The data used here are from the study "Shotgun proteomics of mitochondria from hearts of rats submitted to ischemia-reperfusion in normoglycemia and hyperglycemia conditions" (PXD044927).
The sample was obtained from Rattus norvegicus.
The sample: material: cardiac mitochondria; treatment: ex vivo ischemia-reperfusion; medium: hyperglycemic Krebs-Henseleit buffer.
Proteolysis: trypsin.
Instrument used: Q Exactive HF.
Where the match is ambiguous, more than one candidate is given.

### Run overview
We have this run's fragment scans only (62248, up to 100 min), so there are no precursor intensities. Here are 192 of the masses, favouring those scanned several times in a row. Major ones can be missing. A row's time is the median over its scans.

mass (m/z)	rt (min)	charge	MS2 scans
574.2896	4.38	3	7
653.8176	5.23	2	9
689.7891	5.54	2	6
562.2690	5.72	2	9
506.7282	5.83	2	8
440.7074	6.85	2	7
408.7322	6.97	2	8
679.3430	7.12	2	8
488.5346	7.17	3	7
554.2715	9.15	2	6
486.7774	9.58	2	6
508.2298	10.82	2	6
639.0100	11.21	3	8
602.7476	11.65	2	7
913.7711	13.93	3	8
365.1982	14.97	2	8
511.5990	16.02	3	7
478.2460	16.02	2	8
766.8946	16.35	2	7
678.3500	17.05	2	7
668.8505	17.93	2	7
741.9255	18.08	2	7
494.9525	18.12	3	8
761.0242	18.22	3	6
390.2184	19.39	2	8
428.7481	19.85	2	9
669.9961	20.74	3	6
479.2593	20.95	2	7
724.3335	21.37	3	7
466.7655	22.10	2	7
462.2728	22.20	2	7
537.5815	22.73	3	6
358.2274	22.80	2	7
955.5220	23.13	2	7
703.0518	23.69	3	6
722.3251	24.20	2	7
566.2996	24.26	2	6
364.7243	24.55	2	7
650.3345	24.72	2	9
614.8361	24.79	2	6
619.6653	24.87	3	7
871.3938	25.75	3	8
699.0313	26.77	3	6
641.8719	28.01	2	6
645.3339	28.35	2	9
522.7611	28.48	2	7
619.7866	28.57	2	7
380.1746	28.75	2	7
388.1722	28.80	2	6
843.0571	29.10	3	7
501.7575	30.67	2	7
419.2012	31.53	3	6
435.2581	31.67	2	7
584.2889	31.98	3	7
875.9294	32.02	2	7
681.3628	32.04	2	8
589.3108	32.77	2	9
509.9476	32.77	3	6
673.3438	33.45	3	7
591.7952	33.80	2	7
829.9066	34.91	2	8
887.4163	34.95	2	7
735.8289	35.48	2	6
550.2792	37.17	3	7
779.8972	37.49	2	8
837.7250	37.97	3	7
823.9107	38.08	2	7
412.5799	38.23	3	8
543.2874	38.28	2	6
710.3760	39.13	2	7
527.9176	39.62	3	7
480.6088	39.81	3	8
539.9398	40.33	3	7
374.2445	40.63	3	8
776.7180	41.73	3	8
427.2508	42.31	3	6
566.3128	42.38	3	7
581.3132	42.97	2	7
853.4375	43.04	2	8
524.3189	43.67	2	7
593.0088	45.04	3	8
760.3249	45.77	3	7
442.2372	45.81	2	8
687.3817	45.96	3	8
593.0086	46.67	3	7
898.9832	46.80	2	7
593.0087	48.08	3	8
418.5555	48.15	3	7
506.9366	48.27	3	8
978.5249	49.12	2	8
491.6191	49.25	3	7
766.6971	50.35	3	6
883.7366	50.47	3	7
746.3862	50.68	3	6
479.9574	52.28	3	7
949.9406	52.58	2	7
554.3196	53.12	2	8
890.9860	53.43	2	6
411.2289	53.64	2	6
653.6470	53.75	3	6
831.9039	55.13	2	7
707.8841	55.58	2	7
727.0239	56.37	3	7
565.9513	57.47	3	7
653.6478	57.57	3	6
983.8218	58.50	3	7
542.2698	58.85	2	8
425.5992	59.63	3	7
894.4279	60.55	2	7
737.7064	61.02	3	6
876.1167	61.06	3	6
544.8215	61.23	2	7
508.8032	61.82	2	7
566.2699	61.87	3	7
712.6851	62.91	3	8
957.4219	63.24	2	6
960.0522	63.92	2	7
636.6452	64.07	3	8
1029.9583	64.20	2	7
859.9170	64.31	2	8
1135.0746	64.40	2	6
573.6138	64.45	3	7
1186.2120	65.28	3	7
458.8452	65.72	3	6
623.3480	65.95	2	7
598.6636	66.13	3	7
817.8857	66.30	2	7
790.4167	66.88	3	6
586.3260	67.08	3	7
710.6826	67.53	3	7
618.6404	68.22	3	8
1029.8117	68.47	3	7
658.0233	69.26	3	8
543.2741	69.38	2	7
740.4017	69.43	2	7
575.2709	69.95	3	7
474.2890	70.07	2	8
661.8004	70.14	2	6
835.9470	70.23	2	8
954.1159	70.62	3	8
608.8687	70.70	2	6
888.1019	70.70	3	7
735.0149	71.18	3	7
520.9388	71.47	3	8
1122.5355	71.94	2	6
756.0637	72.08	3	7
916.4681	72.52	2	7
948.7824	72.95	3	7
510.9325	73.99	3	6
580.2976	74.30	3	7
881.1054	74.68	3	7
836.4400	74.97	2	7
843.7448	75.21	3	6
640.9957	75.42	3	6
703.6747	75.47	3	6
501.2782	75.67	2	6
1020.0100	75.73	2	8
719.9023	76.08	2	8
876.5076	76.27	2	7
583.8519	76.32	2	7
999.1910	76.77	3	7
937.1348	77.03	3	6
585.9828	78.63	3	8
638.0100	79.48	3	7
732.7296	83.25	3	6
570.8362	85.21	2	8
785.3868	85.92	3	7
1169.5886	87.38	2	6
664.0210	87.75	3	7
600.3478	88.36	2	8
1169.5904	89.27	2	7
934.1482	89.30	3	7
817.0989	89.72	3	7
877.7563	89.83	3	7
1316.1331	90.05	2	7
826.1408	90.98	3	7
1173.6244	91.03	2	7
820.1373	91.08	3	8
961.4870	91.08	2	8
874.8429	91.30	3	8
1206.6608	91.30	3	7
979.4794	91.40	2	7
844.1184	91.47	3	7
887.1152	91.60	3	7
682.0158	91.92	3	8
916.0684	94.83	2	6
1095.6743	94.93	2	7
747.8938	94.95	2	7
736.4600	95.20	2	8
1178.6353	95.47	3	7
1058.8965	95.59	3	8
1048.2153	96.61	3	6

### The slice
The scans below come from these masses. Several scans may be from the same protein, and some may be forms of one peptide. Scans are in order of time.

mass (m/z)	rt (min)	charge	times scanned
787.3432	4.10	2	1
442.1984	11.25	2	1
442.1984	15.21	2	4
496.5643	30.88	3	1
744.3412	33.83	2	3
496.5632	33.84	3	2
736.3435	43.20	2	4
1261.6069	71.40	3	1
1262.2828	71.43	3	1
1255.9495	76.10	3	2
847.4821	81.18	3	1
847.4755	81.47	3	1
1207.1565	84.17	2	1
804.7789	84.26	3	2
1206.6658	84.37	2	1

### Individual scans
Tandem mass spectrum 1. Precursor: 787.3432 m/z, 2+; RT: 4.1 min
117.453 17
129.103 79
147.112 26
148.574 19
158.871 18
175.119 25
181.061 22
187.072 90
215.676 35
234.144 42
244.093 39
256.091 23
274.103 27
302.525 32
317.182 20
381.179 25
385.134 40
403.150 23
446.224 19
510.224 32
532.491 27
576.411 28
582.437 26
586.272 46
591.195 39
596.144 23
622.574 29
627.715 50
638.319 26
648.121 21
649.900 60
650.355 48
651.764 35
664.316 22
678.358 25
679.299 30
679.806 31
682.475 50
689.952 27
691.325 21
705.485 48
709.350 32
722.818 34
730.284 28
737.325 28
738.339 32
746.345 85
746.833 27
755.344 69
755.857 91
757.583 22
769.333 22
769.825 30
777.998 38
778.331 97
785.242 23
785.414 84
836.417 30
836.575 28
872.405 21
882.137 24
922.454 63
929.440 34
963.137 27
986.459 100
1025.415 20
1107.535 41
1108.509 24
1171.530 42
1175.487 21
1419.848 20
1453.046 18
Rank 1: ESGEGQGGYAKEM[Oxidation]SK
Chance of being right: 0.99
Alternative assignments: -
Source protein: proton-translocating NAD(P)(+) transhydrogenase (Nnt, A0A8I6A0P0)
Fragment assignments: 986.459 y9, 778.331 parent-H2O++, 129.103 y1-H2O, 755.344 parent-CH4SO++, 586.272 y11++, 234.144 y2, 1171.530 y11, 1107.535 y11-CH4SO, 385.134 b4-H2O, 244.093 internal GEG, 722.818 y14++, 929.440 y8, 510.224 y4, 709.350 y6, 679.806 y13++ isotope, 679.299 y13++, 274.103 b3, 147.112 y1, 638.319 y5, 381.179 y3, 256.091 b3-H2O, 403.150 b4, 1175.487 b12-H2O, 872.405 y7, 317.182 y3-CH4SO, 446.224 y4-CH4SO

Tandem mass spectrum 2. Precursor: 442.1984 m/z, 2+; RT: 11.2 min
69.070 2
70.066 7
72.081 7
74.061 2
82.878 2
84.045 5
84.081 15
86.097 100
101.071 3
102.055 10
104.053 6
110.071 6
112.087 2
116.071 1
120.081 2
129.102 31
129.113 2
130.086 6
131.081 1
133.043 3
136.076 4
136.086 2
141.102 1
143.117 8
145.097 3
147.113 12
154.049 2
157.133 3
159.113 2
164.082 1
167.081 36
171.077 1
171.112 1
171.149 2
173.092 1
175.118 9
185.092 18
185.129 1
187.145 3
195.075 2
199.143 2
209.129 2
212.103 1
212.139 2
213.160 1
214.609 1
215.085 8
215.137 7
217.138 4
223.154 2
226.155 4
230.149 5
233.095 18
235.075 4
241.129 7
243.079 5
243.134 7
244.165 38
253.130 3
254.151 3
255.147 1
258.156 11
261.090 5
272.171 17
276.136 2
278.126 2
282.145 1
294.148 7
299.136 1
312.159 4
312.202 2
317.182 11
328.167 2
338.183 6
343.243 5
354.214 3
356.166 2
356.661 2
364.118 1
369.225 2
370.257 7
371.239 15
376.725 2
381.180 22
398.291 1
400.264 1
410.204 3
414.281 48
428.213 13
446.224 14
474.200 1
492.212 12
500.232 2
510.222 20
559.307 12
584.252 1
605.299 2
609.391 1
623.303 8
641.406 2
Rank 1: EMIESM[Oxidation]K
Chance of being right: 0.85
Alternative assignments: other (confidence 0.15)
Source protein: proton-translocating NAD(P)(+) transhydrogenase (Nnt, A0A8I6A0P0)
Fragment assignments: 86.097 Imm-L/I, 129.102 y1-H2O, 381.180 y3, 510.222 y4, 233.095 a2, 84.081 Imm-K-NH3, 446.224 y4-CH4SO, 559.307 y5-CH4SO, 147.113 y1, 492.212 y4-H2O, 317.182 y3-CH4SO, 102.055 a1, 623.303 y5, 294.148 y2, 130.086 y1-NH3, 104.053 Imm-M, 84.045 Imm-E-H2O, 261.090 b2, 230.149 y2-CH4SO, 243.079 b2-H2O, 312.159 y5++, 276.136 y2-H2O, 356.166 b3-H2O, 605.299 y5-H2O, 364.118 internal ESM[Oxidation]

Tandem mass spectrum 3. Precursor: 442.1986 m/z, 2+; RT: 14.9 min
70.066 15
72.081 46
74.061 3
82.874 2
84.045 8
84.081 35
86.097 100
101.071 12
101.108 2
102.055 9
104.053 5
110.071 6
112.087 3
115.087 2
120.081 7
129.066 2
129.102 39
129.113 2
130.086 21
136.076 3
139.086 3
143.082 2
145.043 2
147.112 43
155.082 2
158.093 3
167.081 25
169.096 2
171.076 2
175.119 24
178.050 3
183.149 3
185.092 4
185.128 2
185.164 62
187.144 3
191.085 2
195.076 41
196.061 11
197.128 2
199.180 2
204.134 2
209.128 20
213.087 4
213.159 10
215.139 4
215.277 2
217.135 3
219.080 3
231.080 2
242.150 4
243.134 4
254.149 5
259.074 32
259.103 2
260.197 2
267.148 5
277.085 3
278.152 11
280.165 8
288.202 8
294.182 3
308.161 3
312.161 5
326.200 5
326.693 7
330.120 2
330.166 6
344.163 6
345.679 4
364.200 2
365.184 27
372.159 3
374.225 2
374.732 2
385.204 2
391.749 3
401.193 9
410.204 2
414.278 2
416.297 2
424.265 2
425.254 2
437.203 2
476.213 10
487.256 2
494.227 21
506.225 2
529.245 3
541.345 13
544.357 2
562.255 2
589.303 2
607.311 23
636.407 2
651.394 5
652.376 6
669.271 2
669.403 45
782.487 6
Rank 1: EM[Oxidation]IESMK
Chance of being right: 0.85
Alternative assignments: other (confidence 0.15)
Source protein: proton-translocating NAD(P)(+) transhydrogenase (Nnt, A0A8I6A0P0)
Fragment assignments: 86.097 Imm-L/I, 147.112 y1, 129.102 y1-H2O, 84.081 Imm-K-NH3, 259.074 b2-H2O, 365.184 y3, 607.311 y5, 494.227 y4, 130.086 y1-NH3, 278.152 y2, 476.213 y4-H2O, 102.055 a1, 84.045 Imm-E-H2O, 330.166 internal IES, 104.053 Imm-M, 213.087 b2-CH4SO, 372.159 b3-H2O, 277.085 b2, 589.303 y5-H2O, 101.108 Imm-K

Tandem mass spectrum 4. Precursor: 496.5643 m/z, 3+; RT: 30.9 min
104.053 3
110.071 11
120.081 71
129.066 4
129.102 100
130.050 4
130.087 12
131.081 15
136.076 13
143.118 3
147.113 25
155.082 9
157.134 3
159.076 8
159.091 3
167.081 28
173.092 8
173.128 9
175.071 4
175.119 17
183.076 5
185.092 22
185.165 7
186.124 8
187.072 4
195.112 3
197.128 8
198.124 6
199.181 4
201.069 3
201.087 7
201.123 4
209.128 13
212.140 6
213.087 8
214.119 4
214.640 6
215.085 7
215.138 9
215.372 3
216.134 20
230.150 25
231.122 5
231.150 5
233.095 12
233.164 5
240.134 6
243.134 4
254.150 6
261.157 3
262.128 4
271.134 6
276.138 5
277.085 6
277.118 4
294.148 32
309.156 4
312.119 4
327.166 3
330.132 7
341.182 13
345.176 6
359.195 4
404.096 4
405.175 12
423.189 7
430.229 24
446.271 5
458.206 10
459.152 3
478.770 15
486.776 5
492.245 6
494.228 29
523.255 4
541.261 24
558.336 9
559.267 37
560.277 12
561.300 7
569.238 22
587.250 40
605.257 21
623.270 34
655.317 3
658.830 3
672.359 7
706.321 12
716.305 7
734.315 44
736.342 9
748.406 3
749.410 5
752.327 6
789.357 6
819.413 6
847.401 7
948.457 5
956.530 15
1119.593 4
Rank 1: EMSKEFIEAEM[Oxidation]K
Chance of being right: 0.99
Alternative assignments: -
Source protein: proton-translocating NAD(P)(+) transhydrogenase (Nnt, A0A8I6A0P0)
Fragment assignments: 129.102 y1-H2O, 120.081 Imm-F, 734.315 b6-H2O, 587.250 b5-H2O, 623.270 y5, 294.148 y2, 494.228 y4, 230.150 y2-CH4SO, 147.113 y1, 430.229 y4-CH4SO, 605.257 b5, 130.087 y1-NH3, 233.095 a2, 458.206 b4-H2O, 423.189 y3, 672.359 y6-CH4SO, 847.401 b7-H2O, 345.176 internal SKE, 492.245 internal SKEF, 752.327 b6, 276.138 y2-H2O, 231.150 y2-CH4SO isotope, 359.195 y3-CH4SO, 277.118 y2-NH3, 104.053 Imm-M, 327.166 internal SKE-H2O

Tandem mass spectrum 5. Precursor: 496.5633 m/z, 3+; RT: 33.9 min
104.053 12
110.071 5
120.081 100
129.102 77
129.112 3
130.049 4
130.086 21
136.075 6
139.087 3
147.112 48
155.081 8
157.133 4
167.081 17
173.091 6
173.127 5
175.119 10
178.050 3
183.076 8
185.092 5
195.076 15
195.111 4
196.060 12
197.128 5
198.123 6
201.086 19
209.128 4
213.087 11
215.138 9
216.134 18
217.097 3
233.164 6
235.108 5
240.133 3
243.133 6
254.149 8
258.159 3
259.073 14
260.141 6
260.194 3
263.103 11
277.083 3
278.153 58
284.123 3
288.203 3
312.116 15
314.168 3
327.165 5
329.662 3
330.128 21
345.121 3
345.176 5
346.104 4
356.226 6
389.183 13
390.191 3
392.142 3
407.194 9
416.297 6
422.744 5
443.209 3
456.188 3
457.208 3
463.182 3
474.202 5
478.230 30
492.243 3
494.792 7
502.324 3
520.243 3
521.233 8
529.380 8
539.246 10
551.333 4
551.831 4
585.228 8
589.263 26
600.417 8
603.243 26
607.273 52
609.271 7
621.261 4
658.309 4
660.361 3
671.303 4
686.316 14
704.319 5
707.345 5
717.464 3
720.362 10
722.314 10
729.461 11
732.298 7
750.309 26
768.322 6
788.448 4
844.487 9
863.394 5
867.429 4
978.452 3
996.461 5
Rank 1: EM[Oxidation]SKEFIEAEMK
Chance of being right: 0.99
Alternative assignments: -
Source protein: proton-translocating NAD(P)(+) transhydrogenase (Nnt, A0A8I6A0P0)
Fragment assignments: 120.081 Imm-F, 129.102 y1-H2O, 278.153 y2, 607.273 y5, 147.112 y1, 478.230 y4, 603.243 b5-H2O, 589.263 y5-H2O, 750.309 b6-H2O, 130.086 y1-NH3, 330.128 internal EAE, 201.086 internal EA, 216.134 internal SK, 312.116 internal EAE-H2O, 259.073 b2-H2O, 389.183 y3-H2O, 104.053 Imm-M, 213.087 b2-CH4SO, 720.362 y6, 215.138 internal IE-CO, 407.194 y3, 183.076 internal EA-H2O, 198.123 internal SK-H2O, 173.091 internal EA-CO, 260.141 y2-H2O, 243.133 internal IE, 768.322 b6, 345.176 internal SKE, 863.394 b7-H2O, 474.202 b4-H2O, 704.319 b6-CH4SO, 327.165 internal SKE-H2O, 996.461 y8, 867.429 y7, 346.104 b3-H2O, 621.261 b5, 671.303 y11-NH3++, 492.243 internal SKEF, 314.168 internal IEA, 978.452 y8-H2O, 277.083 b2

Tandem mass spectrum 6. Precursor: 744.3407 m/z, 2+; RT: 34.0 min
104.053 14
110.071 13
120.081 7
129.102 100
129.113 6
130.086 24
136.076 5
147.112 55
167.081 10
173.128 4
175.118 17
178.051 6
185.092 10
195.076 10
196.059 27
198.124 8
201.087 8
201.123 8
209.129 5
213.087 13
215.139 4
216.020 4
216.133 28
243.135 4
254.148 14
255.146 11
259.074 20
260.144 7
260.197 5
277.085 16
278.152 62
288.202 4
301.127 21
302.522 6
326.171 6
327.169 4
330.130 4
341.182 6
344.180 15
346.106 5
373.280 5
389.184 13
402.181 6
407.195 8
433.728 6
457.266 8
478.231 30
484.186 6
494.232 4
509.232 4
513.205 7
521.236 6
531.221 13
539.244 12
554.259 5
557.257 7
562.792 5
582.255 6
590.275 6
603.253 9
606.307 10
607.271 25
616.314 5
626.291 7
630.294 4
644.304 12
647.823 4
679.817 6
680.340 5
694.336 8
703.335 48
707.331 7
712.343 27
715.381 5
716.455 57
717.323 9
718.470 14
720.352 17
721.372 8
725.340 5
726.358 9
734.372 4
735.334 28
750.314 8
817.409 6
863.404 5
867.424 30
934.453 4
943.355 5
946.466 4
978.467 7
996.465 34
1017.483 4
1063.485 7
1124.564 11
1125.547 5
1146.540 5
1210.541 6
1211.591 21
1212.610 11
The same neutral mass as scan 5, at another charge and at about the same time. The peaks in common include scan 5's y1, y2, y3, y4, y5, y6, y7 and y8.
Rank 1: EM[Oxidation]SKEFIEAEMK
Chance of being right: 0.99
Alternative assignments: -
Source protein: proton-translocating NAD(P)(+) transhydrogenase (Nnt, A0A8I6A0P0)
Fragment assignments: 129.102 y1-H2O, 278.152 y2, 147.112 y1, 703.335 y6-NH3, 996.465 y8, 478.231 y4, 867.424 y7, 735.334 parent-H2O++, 216.133 internal SK, 712.343 parent-CH4SO++, 607.271 y5, 130.086 y1-NH3, 1211.591 y10, 259.074 b2-H2O, 720.352 y6, 277.085 b2, 104.053 Imm-M, 213.087 b2-CH4SO, 389.184 y3-H2O, 1124.564 y9, 750.314 b6-H2O, 201.087 internal EA, 198.124 internal SK-H2O, 407.195 y3, 120.081 Imm-F, 557.257 b5-CH4SO, 260.144 y2-H2O, 679.817 y11++, 817.409 b7-CH4SO, 346.106 b3-H2O, 243.135 internal IE, 215.139 internal IE-CO, 330.130 internal EAE, 1017.483 b9-CH4SO

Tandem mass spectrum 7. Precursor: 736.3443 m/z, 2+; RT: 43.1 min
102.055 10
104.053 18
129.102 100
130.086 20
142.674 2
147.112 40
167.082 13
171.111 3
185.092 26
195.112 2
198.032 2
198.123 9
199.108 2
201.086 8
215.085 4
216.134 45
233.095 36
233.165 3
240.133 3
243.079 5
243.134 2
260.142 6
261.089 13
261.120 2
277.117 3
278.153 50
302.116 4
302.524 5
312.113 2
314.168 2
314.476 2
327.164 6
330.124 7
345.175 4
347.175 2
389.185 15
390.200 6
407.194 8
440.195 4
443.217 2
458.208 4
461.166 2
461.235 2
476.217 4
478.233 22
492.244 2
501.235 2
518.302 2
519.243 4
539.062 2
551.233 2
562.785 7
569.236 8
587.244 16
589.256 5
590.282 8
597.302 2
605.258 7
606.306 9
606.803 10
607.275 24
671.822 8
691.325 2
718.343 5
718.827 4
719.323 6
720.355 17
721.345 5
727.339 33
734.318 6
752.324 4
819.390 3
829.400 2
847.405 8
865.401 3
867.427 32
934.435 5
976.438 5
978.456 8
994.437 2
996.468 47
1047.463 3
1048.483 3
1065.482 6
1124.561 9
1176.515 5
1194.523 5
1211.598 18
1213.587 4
Relative to scan 6, this peptide measures about 15.99 Da lighter. Shared peaks include that scan's y3, y4, y5, y6, y7, y8, y9 and y10. Moved by the same mass, divided by the ion's charge: that scan's b2 to 261.089, y11++ to 671.822.
Rank 1: EMSKEFIEAEMK
Chance of being right: 0.99
Alternative assignments: -
Source protein: proton-translocating NAD(P)(+) transhydrogenase (Nnt, A0A8I6A0P0)
Fragment assignments: 129.102 y1-H2O, 278.153 y2, 996.468 y8, 216.134 internal SK, 147.112 y1, 233.095 a2, 727.339 parent-H2O++, 867.427 y7, 607.275 y5, 478.233 y4, 130.086 y1-NH3, 104.053 Imm-M, 1211.598 y10, 720.355 y6, 587.244 b5-H2O, 389.185 y3-H2O, 261.089 b2, 606.803 y10++ isotope, 102.055 a1, 198.123 internal SK-H2O, 1124.561 y9, 606.306 y10++, 978.456 y8-H2O, 671.822 y11++, 847.405 b7-H2O, 201.086 internal EA, 407.194 y3, 605.258 b5, 562.785 y9++, 734.318 b6-H2O, 1065.482 b9, 390.200 internal EFI, 327.164 internal SKE-H2O, 260.142 y2-H2O, 1194.523 b10, 243.079 b2-H2O, 1176.515 b10-H2O, 589.256 y5-H2O, 976.438 b8-H2O, 345.175 internal SKE, 458.208 b4-H2O, 752.324 b6, 476.217 b4, 519.243 internal EFIE, 865.401 b7, 277.117 internal EF, 492.244 internal SKEF, 243.134 internal IE, 314.168 internal IEA, 347.175 internal MSK, 461.166 internal EAEM, 597.302 y10-H2O++, 461.235 internal FIEA

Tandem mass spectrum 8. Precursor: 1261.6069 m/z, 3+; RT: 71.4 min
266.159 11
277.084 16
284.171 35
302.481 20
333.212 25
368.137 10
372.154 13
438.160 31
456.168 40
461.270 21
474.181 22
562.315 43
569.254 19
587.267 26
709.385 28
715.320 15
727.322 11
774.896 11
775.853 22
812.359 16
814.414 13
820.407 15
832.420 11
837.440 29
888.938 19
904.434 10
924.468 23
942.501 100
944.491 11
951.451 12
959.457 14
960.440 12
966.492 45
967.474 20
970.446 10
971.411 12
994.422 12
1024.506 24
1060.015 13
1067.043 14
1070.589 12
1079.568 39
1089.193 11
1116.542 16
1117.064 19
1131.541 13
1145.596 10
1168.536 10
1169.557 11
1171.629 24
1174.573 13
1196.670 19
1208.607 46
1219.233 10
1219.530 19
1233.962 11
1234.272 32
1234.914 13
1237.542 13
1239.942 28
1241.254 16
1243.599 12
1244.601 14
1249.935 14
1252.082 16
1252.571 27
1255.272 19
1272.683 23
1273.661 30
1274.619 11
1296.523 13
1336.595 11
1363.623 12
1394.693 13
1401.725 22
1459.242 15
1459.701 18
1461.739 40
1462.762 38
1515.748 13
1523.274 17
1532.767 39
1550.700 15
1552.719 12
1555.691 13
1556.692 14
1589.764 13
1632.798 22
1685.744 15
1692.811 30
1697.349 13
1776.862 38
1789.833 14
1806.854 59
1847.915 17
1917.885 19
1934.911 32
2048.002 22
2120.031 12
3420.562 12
Rank 1: EM[Oxidation]IESMKEGSVVVDLAAEAGGNFETTKPGELYVHK isolated at M+1
Chance of being right: 0.95
Alternative assignments: -
Source protein: proton-translocating NAD(P)(+) transhydrogenase (Nnt, A0A8I6A0P0)
Fragment assignments: 942.501 y8, 1776.862 y16, 284.171 y2, 1934.911 b18, 1239.942 parent-CH4SO+++, 1171.629 y10, 1024.506 y19++, 924.468 y17++, 1272.683 y11, 1401.725 y12, 775.853 b14++, 2048.002 y19, 1917.885 b18-NH3, 1255.272 parent-H2O+++, 888.938 y16++, 1219.530 b11-H2O, 1523.274 y29++, 1847.915 y17, 277.084 b2, 1116.542 y21++, 1550.700 b14, 1459.242 y28++, 959.457 b18-NH3++, 1394.693 y27++, 372.154 b3-H2O, 1237.542 b11, 1060.015 y20++, 1070.589 y9, 994.422 b8, 2120.031 b21, 266.159 y2-H2O, 774.896 y13++, 1336.595 b12

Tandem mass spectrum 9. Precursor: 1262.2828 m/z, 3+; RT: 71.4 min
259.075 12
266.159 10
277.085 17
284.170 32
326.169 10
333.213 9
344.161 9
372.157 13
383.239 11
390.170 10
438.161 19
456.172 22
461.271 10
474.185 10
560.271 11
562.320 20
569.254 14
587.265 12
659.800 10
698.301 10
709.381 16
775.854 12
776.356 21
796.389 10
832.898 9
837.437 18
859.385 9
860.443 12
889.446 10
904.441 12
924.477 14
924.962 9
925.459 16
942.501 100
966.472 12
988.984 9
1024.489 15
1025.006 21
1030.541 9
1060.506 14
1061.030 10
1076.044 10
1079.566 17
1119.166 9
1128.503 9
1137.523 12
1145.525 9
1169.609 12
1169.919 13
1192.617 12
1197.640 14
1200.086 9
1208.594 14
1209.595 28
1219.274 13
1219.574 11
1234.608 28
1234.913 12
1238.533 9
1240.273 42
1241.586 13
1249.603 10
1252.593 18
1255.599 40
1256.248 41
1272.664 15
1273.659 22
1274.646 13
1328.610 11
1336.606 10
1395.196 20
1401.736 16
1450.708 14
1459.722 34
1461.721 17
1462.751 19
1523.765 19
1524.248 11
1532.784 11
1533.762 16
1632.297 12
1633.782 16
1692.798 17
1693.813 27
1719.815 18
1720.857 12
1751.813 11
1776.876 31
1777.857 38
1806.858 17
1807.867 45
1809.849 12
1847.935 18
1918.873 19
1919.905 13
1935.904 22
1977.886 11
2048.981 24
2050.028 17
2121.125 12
Rank 1: EM[Oxidation]IESMKEGSVVVDLAAEAGGN[Deamidated]FETTKPGELYVHK isolated at M+2
Chance of being right: 0.90
Alternative assignments: -
Source protein: proton-translocating NAD(P)(+) transhydrogenase (Nnt, A0A8I6A0P0)
Fragment assignments: 942.501 y8, 1240.273 parent-CH4SO+++, 1255.599 parent-H2O+++, 1777.857 y16, 1459.722 y28++, 284.170 y2, 2048.981 y19, 1273.659 y24++, 1025.006 y19++, 776.356 b14++ isotope, 1395.196 y27++, 1523.765 y29++, 277.085 b2, 1401.736 y12, 925.459 y17++ isotope, 1450.708 y28-H2O++, 924.477 y8-H2O, 1060.506 b21++, 372.157 b3-H2O, 775.854 b14++, 1720.857 y15, 259.075 b2-H2O, 1809.849 b34-H2O++, 560.271 internal PGELY, 383.239 y3, 266.159 y2-H2O, 659.800 b12-H2O++, 326.169 b3-CH4SO, 889.446 y16++, 1336.606 b12, 390.170 b3, 924.962 y17++

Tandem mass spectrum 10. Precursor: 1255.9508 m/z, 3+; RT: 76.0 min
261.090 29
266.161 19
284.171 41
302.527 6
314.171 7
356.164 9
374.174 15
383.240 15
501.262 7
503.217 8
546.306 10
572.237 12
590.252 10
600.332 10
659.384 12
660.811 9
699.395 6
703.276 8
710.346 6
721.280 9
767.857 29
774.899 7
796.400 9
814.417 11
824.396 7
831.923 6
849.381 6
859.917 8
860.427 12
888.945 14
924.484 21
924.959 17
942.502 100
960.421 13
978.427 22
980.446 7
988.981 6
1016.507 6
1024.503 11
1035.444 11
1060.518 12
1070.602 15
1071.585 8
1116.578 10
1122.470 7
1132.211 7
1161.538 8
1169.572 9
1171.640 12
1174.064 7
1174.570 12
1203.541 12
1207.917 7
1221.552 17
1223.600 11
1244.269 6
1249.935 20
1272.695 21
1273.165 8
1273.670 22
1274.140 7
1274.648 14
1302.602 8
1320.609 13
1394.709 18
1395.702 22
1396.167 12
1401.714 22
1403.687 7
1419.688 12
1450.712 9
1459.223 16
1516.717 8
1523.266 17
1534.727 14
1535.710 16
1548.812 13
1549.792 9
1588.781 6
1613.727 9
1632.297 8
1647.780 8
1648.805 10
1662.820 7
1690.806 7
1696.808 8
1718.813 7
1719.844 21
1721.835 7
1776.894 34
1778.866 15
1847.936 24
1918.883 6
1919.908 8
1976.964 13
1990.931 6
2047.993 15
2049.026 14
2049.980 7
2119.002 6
Rank 1: EMIESMKEGSVVVDLAAEAGGNFETTKPGELYVHK
Chance of being right: 0.99
Alternative assignments: -
Source protein: proton-translocating NAD(P)(+) transhydrogenase (Nnt, A0A8I6A0P0)
Fragment assignments: 942.502 y8, 284.171 y2, 1776.894 y16, 261.090 b2, 767.857 b14++, 1847.936 y17, 978.427 b8, 1273.670 y24++ isotope, 1401.714 y12, 1719.844 y15, 924.484 y17++, 1272.695 y11, 1249.935 parent-H2O+++, 266.161 y2-H2O, 1394.709 y27++, 1221.552 b11, 1523.266 y29++, 1459.223 y28++, 383.240 y3, 2047.993 y19, 1070.602 y9, 374.174 b3, 1534.727 b14, 888.945 y16++, 1320.609 b12, 1976.964 y18, 1548.812 y13, 960.421 b8-H2O, 1171.640 y10, 860.427 y15++, 1203.541 b11-H2O, 1174.570 y22++ isotope, 572.237 b5-H2O, 659.384 y5, 1419.688 b13, 1035.444 b9, 1223.600 y23++, 1024.503 y19++, 546.306 y4, 590.252 b5, 1116.578 y21++, 1450.712 y28-NH3++, 356.164 b3-H2O, 721.280 b6, 660.811 b12++, 1516.717 b14-H2O, 1273.165 y24++, 703.276 b6-H2O, 503.217 b4, 1696.808 y32++, 1647.780 b15, 859.917 b16++, 1302.602 b12-H2O, 1632.297 y31++, 314.171 internal VVD, 774.899 y13++, 1122.470 b10, 1718.813 b16, 1662.820 y14, 1174.064 y22++, 1403.687 b27-H2O++, 824.396 b15++, 1588.781 y30++, 988.981 y18++, 710.346 b13++, 849.381 b7, 1918.883 b18, 831.923 y14++

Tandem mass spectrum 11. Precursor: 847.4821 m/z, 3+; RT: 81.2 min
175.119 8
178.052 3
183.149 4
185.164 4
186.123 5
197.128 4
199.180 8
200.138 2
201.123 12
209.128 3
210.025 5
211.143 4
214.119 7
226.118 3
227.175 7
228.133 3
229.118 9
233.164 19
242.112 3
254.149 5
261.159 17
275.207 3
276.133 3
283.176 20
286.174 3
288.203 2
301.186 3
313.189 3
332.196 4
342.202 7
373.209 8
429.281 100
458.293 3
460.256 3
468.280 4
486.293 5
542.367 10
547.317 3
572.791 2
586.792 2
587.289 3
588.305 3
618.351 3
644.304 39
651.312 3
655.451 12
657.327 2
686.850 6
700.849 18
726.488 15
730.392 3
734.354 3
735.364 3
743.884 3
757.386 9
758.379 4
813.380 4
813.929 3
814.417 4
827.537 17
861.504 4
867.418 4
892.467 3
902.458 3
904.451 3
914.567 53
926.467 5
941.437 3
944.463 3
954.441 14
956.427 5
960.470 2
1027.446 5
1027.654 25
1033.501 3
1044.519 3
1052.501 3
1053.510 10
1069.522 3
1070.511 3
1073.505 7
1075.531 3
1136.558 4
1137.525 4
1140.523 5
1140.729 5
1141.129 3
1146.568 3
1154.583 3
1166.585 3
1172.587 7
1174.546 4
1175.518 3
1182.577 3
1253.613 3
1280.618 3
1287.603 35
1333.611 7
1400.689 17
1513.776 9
Rank 1: LFAQQC[Nethylmaleimide]KEVDILISTALIPGKK
Chance of being right: 0.90
Alternative assignments: -
Source protein: proton-translocating NAD(P)(+) transhydrogenase (Nnt, A0A8I6A0P0)
Fragment assignments: 429.281 y4, 914.567 y9, 644.304 b10++, 1287.603 b10, 1027.654 y10, 283.176 internal PGK, 233.164 a2, 700.849 b11++, 1400.689 b11, 827.537 y8, 261.159 b2, 726.488 y7, 655.451 y6, 201.123 internal IS, 542.367 y5, 757.386 b12++, 1513.776 b12, 229.118 internal EV, 373.209 internal ISTA, 199.180 internal IL-CO, 342.202 internal DIL, 1073.505 b8, 227.175 internal IL, 1172.587 b9, 186.123 internal GK, 926.467 b7-H2O, 1140.729 y11, 183.149 internal IP-CO, 332.196 b3, 211.143 internal IP, 460.256 b4, 588.305 b5, 587.289 b9++ isotope, 286.174 internal TAL, 813.929 b13++, 944.463 b7, 275.207 y2, 1154.583 b9-H2O, 586.792 b9++

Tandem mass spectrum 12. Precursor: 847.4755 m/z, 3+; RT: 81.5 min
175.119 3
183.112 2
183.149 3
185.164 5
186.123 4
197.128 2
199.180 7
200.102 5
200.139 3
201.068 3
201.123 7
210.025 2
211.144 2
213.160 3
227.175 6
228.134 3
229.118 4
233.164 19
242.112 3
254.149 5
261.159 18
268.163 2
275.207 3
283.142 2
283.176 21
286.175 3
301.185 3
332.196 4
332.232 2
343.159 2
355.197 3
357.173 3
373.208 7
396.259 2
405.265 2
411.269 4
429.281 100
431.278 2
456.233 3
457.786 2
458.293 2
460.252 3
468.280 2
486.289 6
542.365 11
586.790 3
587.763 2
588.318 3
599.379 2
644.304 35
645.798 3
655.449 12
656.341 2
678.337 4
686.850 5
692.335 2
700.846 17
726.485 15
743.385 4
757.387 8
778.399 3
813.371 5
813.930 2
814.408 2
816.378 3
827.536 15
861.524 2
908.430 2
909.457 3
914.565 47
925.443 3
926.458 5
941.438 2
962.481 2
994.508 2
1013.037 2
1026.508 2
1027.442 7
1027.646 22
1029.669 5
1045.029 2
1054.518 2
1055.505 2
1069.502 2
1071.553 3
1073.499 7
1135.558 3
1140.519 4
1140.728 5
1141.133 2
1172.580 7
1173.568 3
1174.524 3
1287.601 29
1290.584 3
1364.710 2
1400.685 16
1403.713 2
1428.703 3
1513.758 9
The same precursor as scan 11 and at about the same time. The peaks in common include that scan's y4, y5, y6, y7, y8, y9, y10 and y11.
Rank 1: LFAQQC[Nethylmaleimide]KEVDILISTALIPGKK
Chance of being right: 0.99
Alternative assignments: -
Source protein: proton-translocating NAD(P)(+) transhydrogenase (Nnt, A0A8I6A0P0)
Fragment assignments: 429.281 y4, 914.565 y9, 644.304 b10++, 1287.601 b10, 1027.646 y10, 283.176 internal PGK, 233.164 a2, 261.159 b2, 700.846 b11++, 1400.685 b11, 827.536 y8, 726.485 y7, 655.449 y6, 542.365 y5, 1513.758 b12, 757.387 b12++, 1172.580 b9, 1073.499 b8, 201.123 internal IS, 199.180 internal IL-CO, 373.208 internal ISTA, 227.175 internal IL, 1140.728 y11, 926.458 b7-H2O, 200.102 internal AQ, 229.118 internal EV, 186.123 internal GK, 411.269 y4-H2O, 332.196 b3, 183.149 internal IP-CO, 460.252 b4, 286.175 internal TAL, 588.318 b5, 275.207 y2, 586.790 b9++, 1055.505 b8-H2O, 396.259 internal IPGK, 813.930 b13++, 211.144 internal IP, 692.335 b11-NH3++, 332.232 y3, 268.163 internal IPG, 183.112 internal IS-H2O, 457.786 y9++, 405.265 y8-H2O++

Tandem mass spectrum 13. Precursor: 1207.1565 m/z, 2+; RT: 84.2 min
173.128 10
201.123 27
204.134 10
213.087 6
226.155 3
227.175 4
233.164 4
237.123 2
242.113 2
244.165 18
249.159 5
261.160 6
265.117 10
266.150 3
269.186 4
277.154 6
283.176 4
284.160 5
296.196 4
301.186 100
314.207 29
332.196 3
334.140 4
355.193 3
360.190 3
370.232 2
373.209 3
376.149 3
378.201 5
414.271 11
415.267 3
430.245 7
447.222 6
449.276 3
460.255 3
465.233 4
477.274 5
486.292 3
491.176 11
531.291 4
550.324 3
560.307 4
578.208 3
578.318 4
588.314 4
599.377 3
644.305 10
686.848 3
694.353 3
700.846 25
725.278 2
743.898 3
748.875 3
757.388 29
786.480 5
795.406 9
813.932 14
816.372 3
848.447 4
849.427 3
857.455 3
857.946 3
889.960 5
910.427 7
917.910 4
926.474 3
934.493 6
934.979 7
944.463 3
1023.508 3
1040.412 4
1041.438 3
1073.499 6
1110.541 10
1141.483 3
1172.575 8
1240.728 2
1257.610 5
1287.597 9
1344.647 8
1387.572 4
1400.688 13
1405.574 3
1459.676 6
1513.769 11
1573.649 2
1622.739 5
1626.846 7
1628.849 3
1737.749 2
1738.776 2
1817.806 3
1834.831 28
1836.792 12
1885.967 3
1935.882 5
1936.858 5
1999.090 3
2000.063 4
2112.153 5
Rank 1: LFAQQC[Nethylmaleimide]KEVDILISTALIPGK isolated at M+1
Chance of being right: 0.90
Alternative assignments: -
Source protein: proton-translocating NAD(P)(+) transhydrogenase (Nnt, A0A8I6A0P0)
Fragment assignments: 301.186 y3, 314.207 internal LIS, 757.388 b12++, 201.123 internal IS, 700.846 b11++, 813.932 b13++, 1400.688 b11, 414.271 y4, 1513.769 b12, 644.305 b10++, 173.128 internal IS-CO, 204.134 y2, 1287.597 b10, 1172.575 b9, 934.979 b16-NH3++, 1626.846 b13, 1073.499 b8, 261.160 b2, 2112.153 b18, 284.160 y3-NH3, 283.176 y3-H2O, 848.447 b14-H2O++, 296.196 internal LIS-H2O, 227.175 internal IL, 588.314 b5, 233.164 a2, 944.463 b7, 460.255 b4, 373.209 internal ISTA, 857.455 b14++, 748.875 b12-NH3++, 332.196 b3, 1885.967 b16, 816.372 b6

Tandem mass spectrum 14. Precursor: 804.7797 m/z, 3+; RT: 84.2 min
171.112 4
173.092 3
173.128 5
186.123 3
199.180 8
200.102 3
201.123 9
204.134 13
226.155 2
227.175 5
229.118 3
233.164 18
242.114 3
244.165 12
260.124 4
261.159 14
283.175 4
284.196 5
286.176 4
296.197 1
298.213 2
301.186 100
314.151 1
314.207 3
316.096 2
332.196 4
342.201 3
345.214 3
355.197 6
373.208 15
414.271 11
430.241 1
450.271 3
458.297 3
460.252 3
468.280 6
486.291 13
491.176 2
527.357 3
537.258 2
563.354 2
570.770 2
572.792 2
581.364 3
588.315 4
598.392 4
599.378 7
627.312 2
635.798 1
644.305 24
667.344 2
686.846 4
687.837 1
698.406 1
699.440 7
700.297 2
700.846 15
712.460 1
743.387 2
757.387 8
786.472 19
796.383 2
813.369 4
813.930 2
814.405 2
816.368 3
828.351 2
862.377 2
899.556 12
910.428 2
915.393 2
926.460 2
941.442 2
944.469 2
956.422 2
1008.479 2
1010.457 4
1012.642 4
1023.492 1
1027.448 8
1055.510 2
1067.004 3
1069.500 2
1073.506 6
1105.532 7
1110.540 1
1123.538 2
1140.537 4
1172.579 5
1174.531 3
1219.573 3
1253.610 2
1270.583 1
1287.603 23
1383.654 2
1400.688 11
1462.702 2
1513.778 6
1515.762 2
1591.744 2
Relative to scan 12, this peptide measures about 128.09 Da lighter. Shared peaks include scan 12's b9, b10, b10++, b11, b11++, b12, b12++ and b13++. Shifted by that mass: scan 12's y4 to 301.186 (y3 here), y5 to 414.271 (y4 here), y6 to 527.357 (y5 here), y7 to 598.392 (y6 here), y8 to 699.440 (y7 here).
Rank 1: LFAQQC[Nethylmaleimide]KEVDILISTALIPGK
Chance of being right: 0.99
Alternative assignments: -
Source protein: proton-translocating NAD(P)(+) transhydrogenase (Nnt, A0A8I6A0P0)
Fragment assignments: 301.186 y3, 644.305 b10++, 1287.603 b10, 786.472 y8, 233.164 a2, 700.846 b11++, 373.208 internal ISTA, 261.159 b2, 204.134 y2, 899.556 y9, 414.271 y4, 1400.688 b11, 201.123 internal IS, 757.387 b12++, 199.180 internal IL-CO, 699.440 y7, 1513.778 b12, 1073.506 b8, 1172.579 b9, 173.128 internal IS-CO, 227.175 internal IL, 598.392 y6, 283.175 y3-H2O, 260.124 internal STA, 286.176 internal TAL, 332.196 b3, 588.315 b5, 1012.642 y10, 581.364 y6-NH3, 527.357 y5, 816.368 b6, 173.092 internal TA, 242.114 internal STA-H2O, 229.118 internal EV, 314.207 internal LIS, 186.123 y2-H2O, 460.252 b4, 342.201 internal DIL, 200.102 internal AQ, 926.460 b7-H2O, 813.930 b13++, 298.213 internal ALI, 1383.654 b11-NH3, 537.258 b8++, 944.469 b7, 1270.583 b10-NH3, 296.197 internal LIS-H2O, 635.798 b10-NH3++

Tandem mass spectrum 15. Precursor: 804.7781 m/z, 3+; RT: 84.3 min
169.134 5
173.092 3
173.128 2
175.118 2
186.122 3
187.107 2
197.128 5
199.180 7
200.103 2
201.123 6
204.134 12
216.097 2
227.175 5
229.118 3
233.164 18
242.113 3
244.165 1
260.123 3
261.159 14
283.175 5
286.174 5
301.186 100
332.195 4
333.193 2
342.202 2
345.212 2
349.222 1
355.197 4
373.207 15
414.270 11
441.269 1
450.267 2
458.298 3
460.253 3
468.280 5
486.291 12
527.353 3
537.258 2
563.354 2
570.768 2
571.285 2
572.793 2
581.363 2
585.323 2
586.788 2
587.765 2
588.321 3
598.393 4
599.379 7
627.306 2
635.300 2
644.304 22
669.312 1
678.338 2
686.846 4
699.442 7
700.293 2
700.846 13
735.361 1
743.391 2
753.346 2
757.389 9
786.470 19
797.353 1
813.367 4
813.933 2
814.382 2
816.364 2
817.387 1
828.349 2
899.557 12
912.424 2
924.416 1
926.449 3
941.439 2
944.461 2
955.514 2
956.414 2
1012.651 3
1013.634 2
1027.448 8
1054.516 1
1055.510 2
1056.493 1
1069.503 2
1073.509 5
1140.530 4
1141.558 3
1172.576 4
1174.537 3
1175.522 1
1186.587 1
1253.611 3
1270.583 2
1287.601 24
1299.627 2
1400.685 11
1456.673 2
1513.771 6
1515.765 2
The same precursor as scan 14 and at about the same time. The peaks in common include that scan's y2, y3, y4, y5, y6, y7, y8 and y9.
Rank 1: LFAQQC[Nethylmaleimide]KEVDILISTALIPGK
Chance of being right: 0.99
Alternative assignments: -
Source protein: proton-translocating NAD(P)(+) transhydrogenase (Nnt, A0A8I6A0P0)
Fragment assignments: 301.186 y3, 1287.601 b10, 644.304 b10++, 786.470 y8, 233.164 a2, 373.207 internal ISTA, 261.159 b2, 700.846 b11++, 204.134 y2, 899.557 y9, 1400.685 b11, 414.270 y4, 757.389 b12++, 199.180 internal IL-CO, 699.442 y7, 201.123 internal IS, 1513.771 b12, 286.174 internal TAL, 1073.509 b8, 227.175 internal IL, 283.175 y3-H2O, 598.393 y6, 1172.576 b9, 332.195 b3, 260.123 internal STA, 527.353 y5, 242.113 internal STA-H2O, 926.449 b7-H2O, 229.118 internal EV, 173.092 internal TA, 460.253 b4, 186.122 y2-H2O, 813.933 b13++, 944.461 b7, 816.364 b6, 200.103 internal AQ, 537.258 b8++, 581.363 y6-NH3, 173.128 internal IS-CO, 586.788 b9++, 571.285 b5-NH3, 342.202 internal DIL, 1270.583 b10-NH3, 187.107 y2-NH3, 635.300 b10-H2O++, 441.269 internal VDIL

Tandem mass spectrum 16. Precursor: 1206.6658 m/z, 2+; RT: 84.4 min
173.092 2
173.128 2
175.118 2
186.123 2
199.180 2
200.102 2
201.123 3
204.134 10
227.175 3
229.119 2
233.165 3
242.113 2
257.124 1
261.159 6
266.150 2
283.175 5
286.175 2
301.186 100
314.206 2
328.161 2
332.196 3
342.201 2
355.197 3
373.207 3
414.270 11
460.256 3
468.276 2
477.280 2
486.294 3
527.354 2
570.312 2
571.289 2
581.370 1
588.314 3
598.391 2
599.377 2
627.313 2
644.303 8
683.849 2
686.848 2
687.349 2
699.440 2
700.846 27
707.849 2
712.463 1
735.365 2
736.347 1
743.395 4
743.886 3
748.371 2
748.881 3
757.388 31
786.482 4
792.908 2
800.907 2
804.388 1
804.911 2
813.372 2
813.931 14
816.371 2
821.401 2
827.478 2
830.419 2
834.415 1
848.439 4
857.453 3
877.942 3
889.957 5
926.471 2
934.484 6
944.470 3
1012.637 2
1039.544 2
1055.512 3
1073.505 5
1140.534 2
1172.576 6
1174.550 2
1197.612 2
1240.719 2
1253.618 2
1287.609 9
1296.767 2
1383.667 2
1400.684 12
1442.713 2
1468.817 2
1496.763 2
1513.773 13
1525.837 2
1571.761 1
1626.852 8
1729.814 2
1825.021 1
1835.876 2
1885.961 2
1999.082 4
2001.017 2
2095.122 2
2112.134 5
The same neutral mass as scan 14, at another charge and at about the same time. The peaks in common include scan 14's b13++, y2, y3, y4, y5, y6, y7 and y10.
Rank 1: LFAQQC[Nethylmaleimide]KEVDILISTALIPGK
Chance of being right: 0.99
Alternative assignments: -
Source protein: proton-translocating NAD(P)(+) transhydrogenase (Nnt, A0A8I6A0P0)
Fragment assignments: 301.186 y3, 757.388 b12++, 700.846 b11++, 813.931 b13++, 1513.773 b12, 1400.684 b11, 414.270 y4, 204.134 y2, 1287.609 b10, 644.303 b10++, 1626.852 b13, 1172.576 b9, 934.484 b16-H2O++, 261.159 b2, 1073.505 b8, 2112.134 b18, 283.175 y3-H2O, 848.439 b14-H2O++, 588.314 b5, 944.470 b7, 857.453 b14++, 373.207 internal ISTA, 460.256 b4, 201.123 internal IS, 233.165 a2, 332.196 b3, 227.175 internal IL, 748.881 b12-NH3++, 1885.961 b16, 816.371 b6, 199.180 internal IL-CO, 186.123 y2-H2O, 173.092 internal TA, 527.354 y5, 328.161 internal AQQ, 571.289 b5-NH3, 1012.637 y10, 200.102 internal AQ, 598.391 y6, 314.206 internal LIS, 342.201 internal DIL, 229.119 internal EV, 1383.667 b11-NH3, 286.175 internal TAL, 699.440 y7, 173.128 internal IS-CO, 2095.122 b18-NH3, 1825.021 y16, 257.124 internal QQ, 581.370 y6-NH3

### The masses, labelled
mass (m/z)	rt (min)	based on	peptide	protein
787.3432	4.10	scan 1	ESGEGQGGYAKEM[Oxidation]SK	Nnt
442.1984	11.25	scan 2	EMIESM[Oxidation]K	Nnt
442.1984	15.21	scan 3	EM[Oxidation]IESMK	Nnt
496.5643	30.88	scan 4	EMSKEFIEAEM[Oxidation]K	Nnt
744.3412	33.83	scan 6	EM[Oxidation]SKEFIEAEMK	Nnt
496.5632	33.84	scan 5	EM[Oxidation]SKEFIEAEMK	Nnt
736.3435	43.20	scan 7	EMSKEFIEAEMK	Nnt
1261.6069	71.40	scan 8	EM[Oxidation]IESMKEGSVVVDLAAEAGGNFETTKPGELYVHK isolated at M+1	Nnt
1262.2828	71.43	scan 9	EM[Oxidation]IESMKEGSVVVDLAAEAGGN[Deamidated]FETTKPGELYVHK isolated at M+2	Nnt
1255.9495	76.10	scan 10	EMIESMKEGSVVVDLAAEAGGNFETTKPGELYVHK	Nnt
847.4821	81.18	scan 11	LFAQQC[Nethylmaleimide]KEVDILISTALIPGKK	Nnt
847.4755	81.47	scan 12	LFAQQC[Nethylmaleimide]KEVDILISTALIPGKK	Nnt
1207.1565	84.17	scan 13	LFAQQC[Nethylmaleimide]KEVDILISTALIPGK isolated at M+1	Nnt
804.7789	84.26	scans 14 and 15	LFAQQC[Nethylmaleimide]KEVDILISTALIPGK	Nnt
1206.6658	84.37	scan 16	LFAQQC[Nethylmaleimide]KEVDILISTALIPGK	Nnt

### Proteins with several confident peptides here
- Scans 1, 2, 3, 4, 5, 6, 7, 8, 9, 10, 11, 12, 13, 14, 15 and 16: 6 peptides of proton-translocating NAD(P)(+) transhydrogenase (Nnt, A0A8I6A0P0). These scans cover residues 335-379 and 387-421 of its 1141 residues.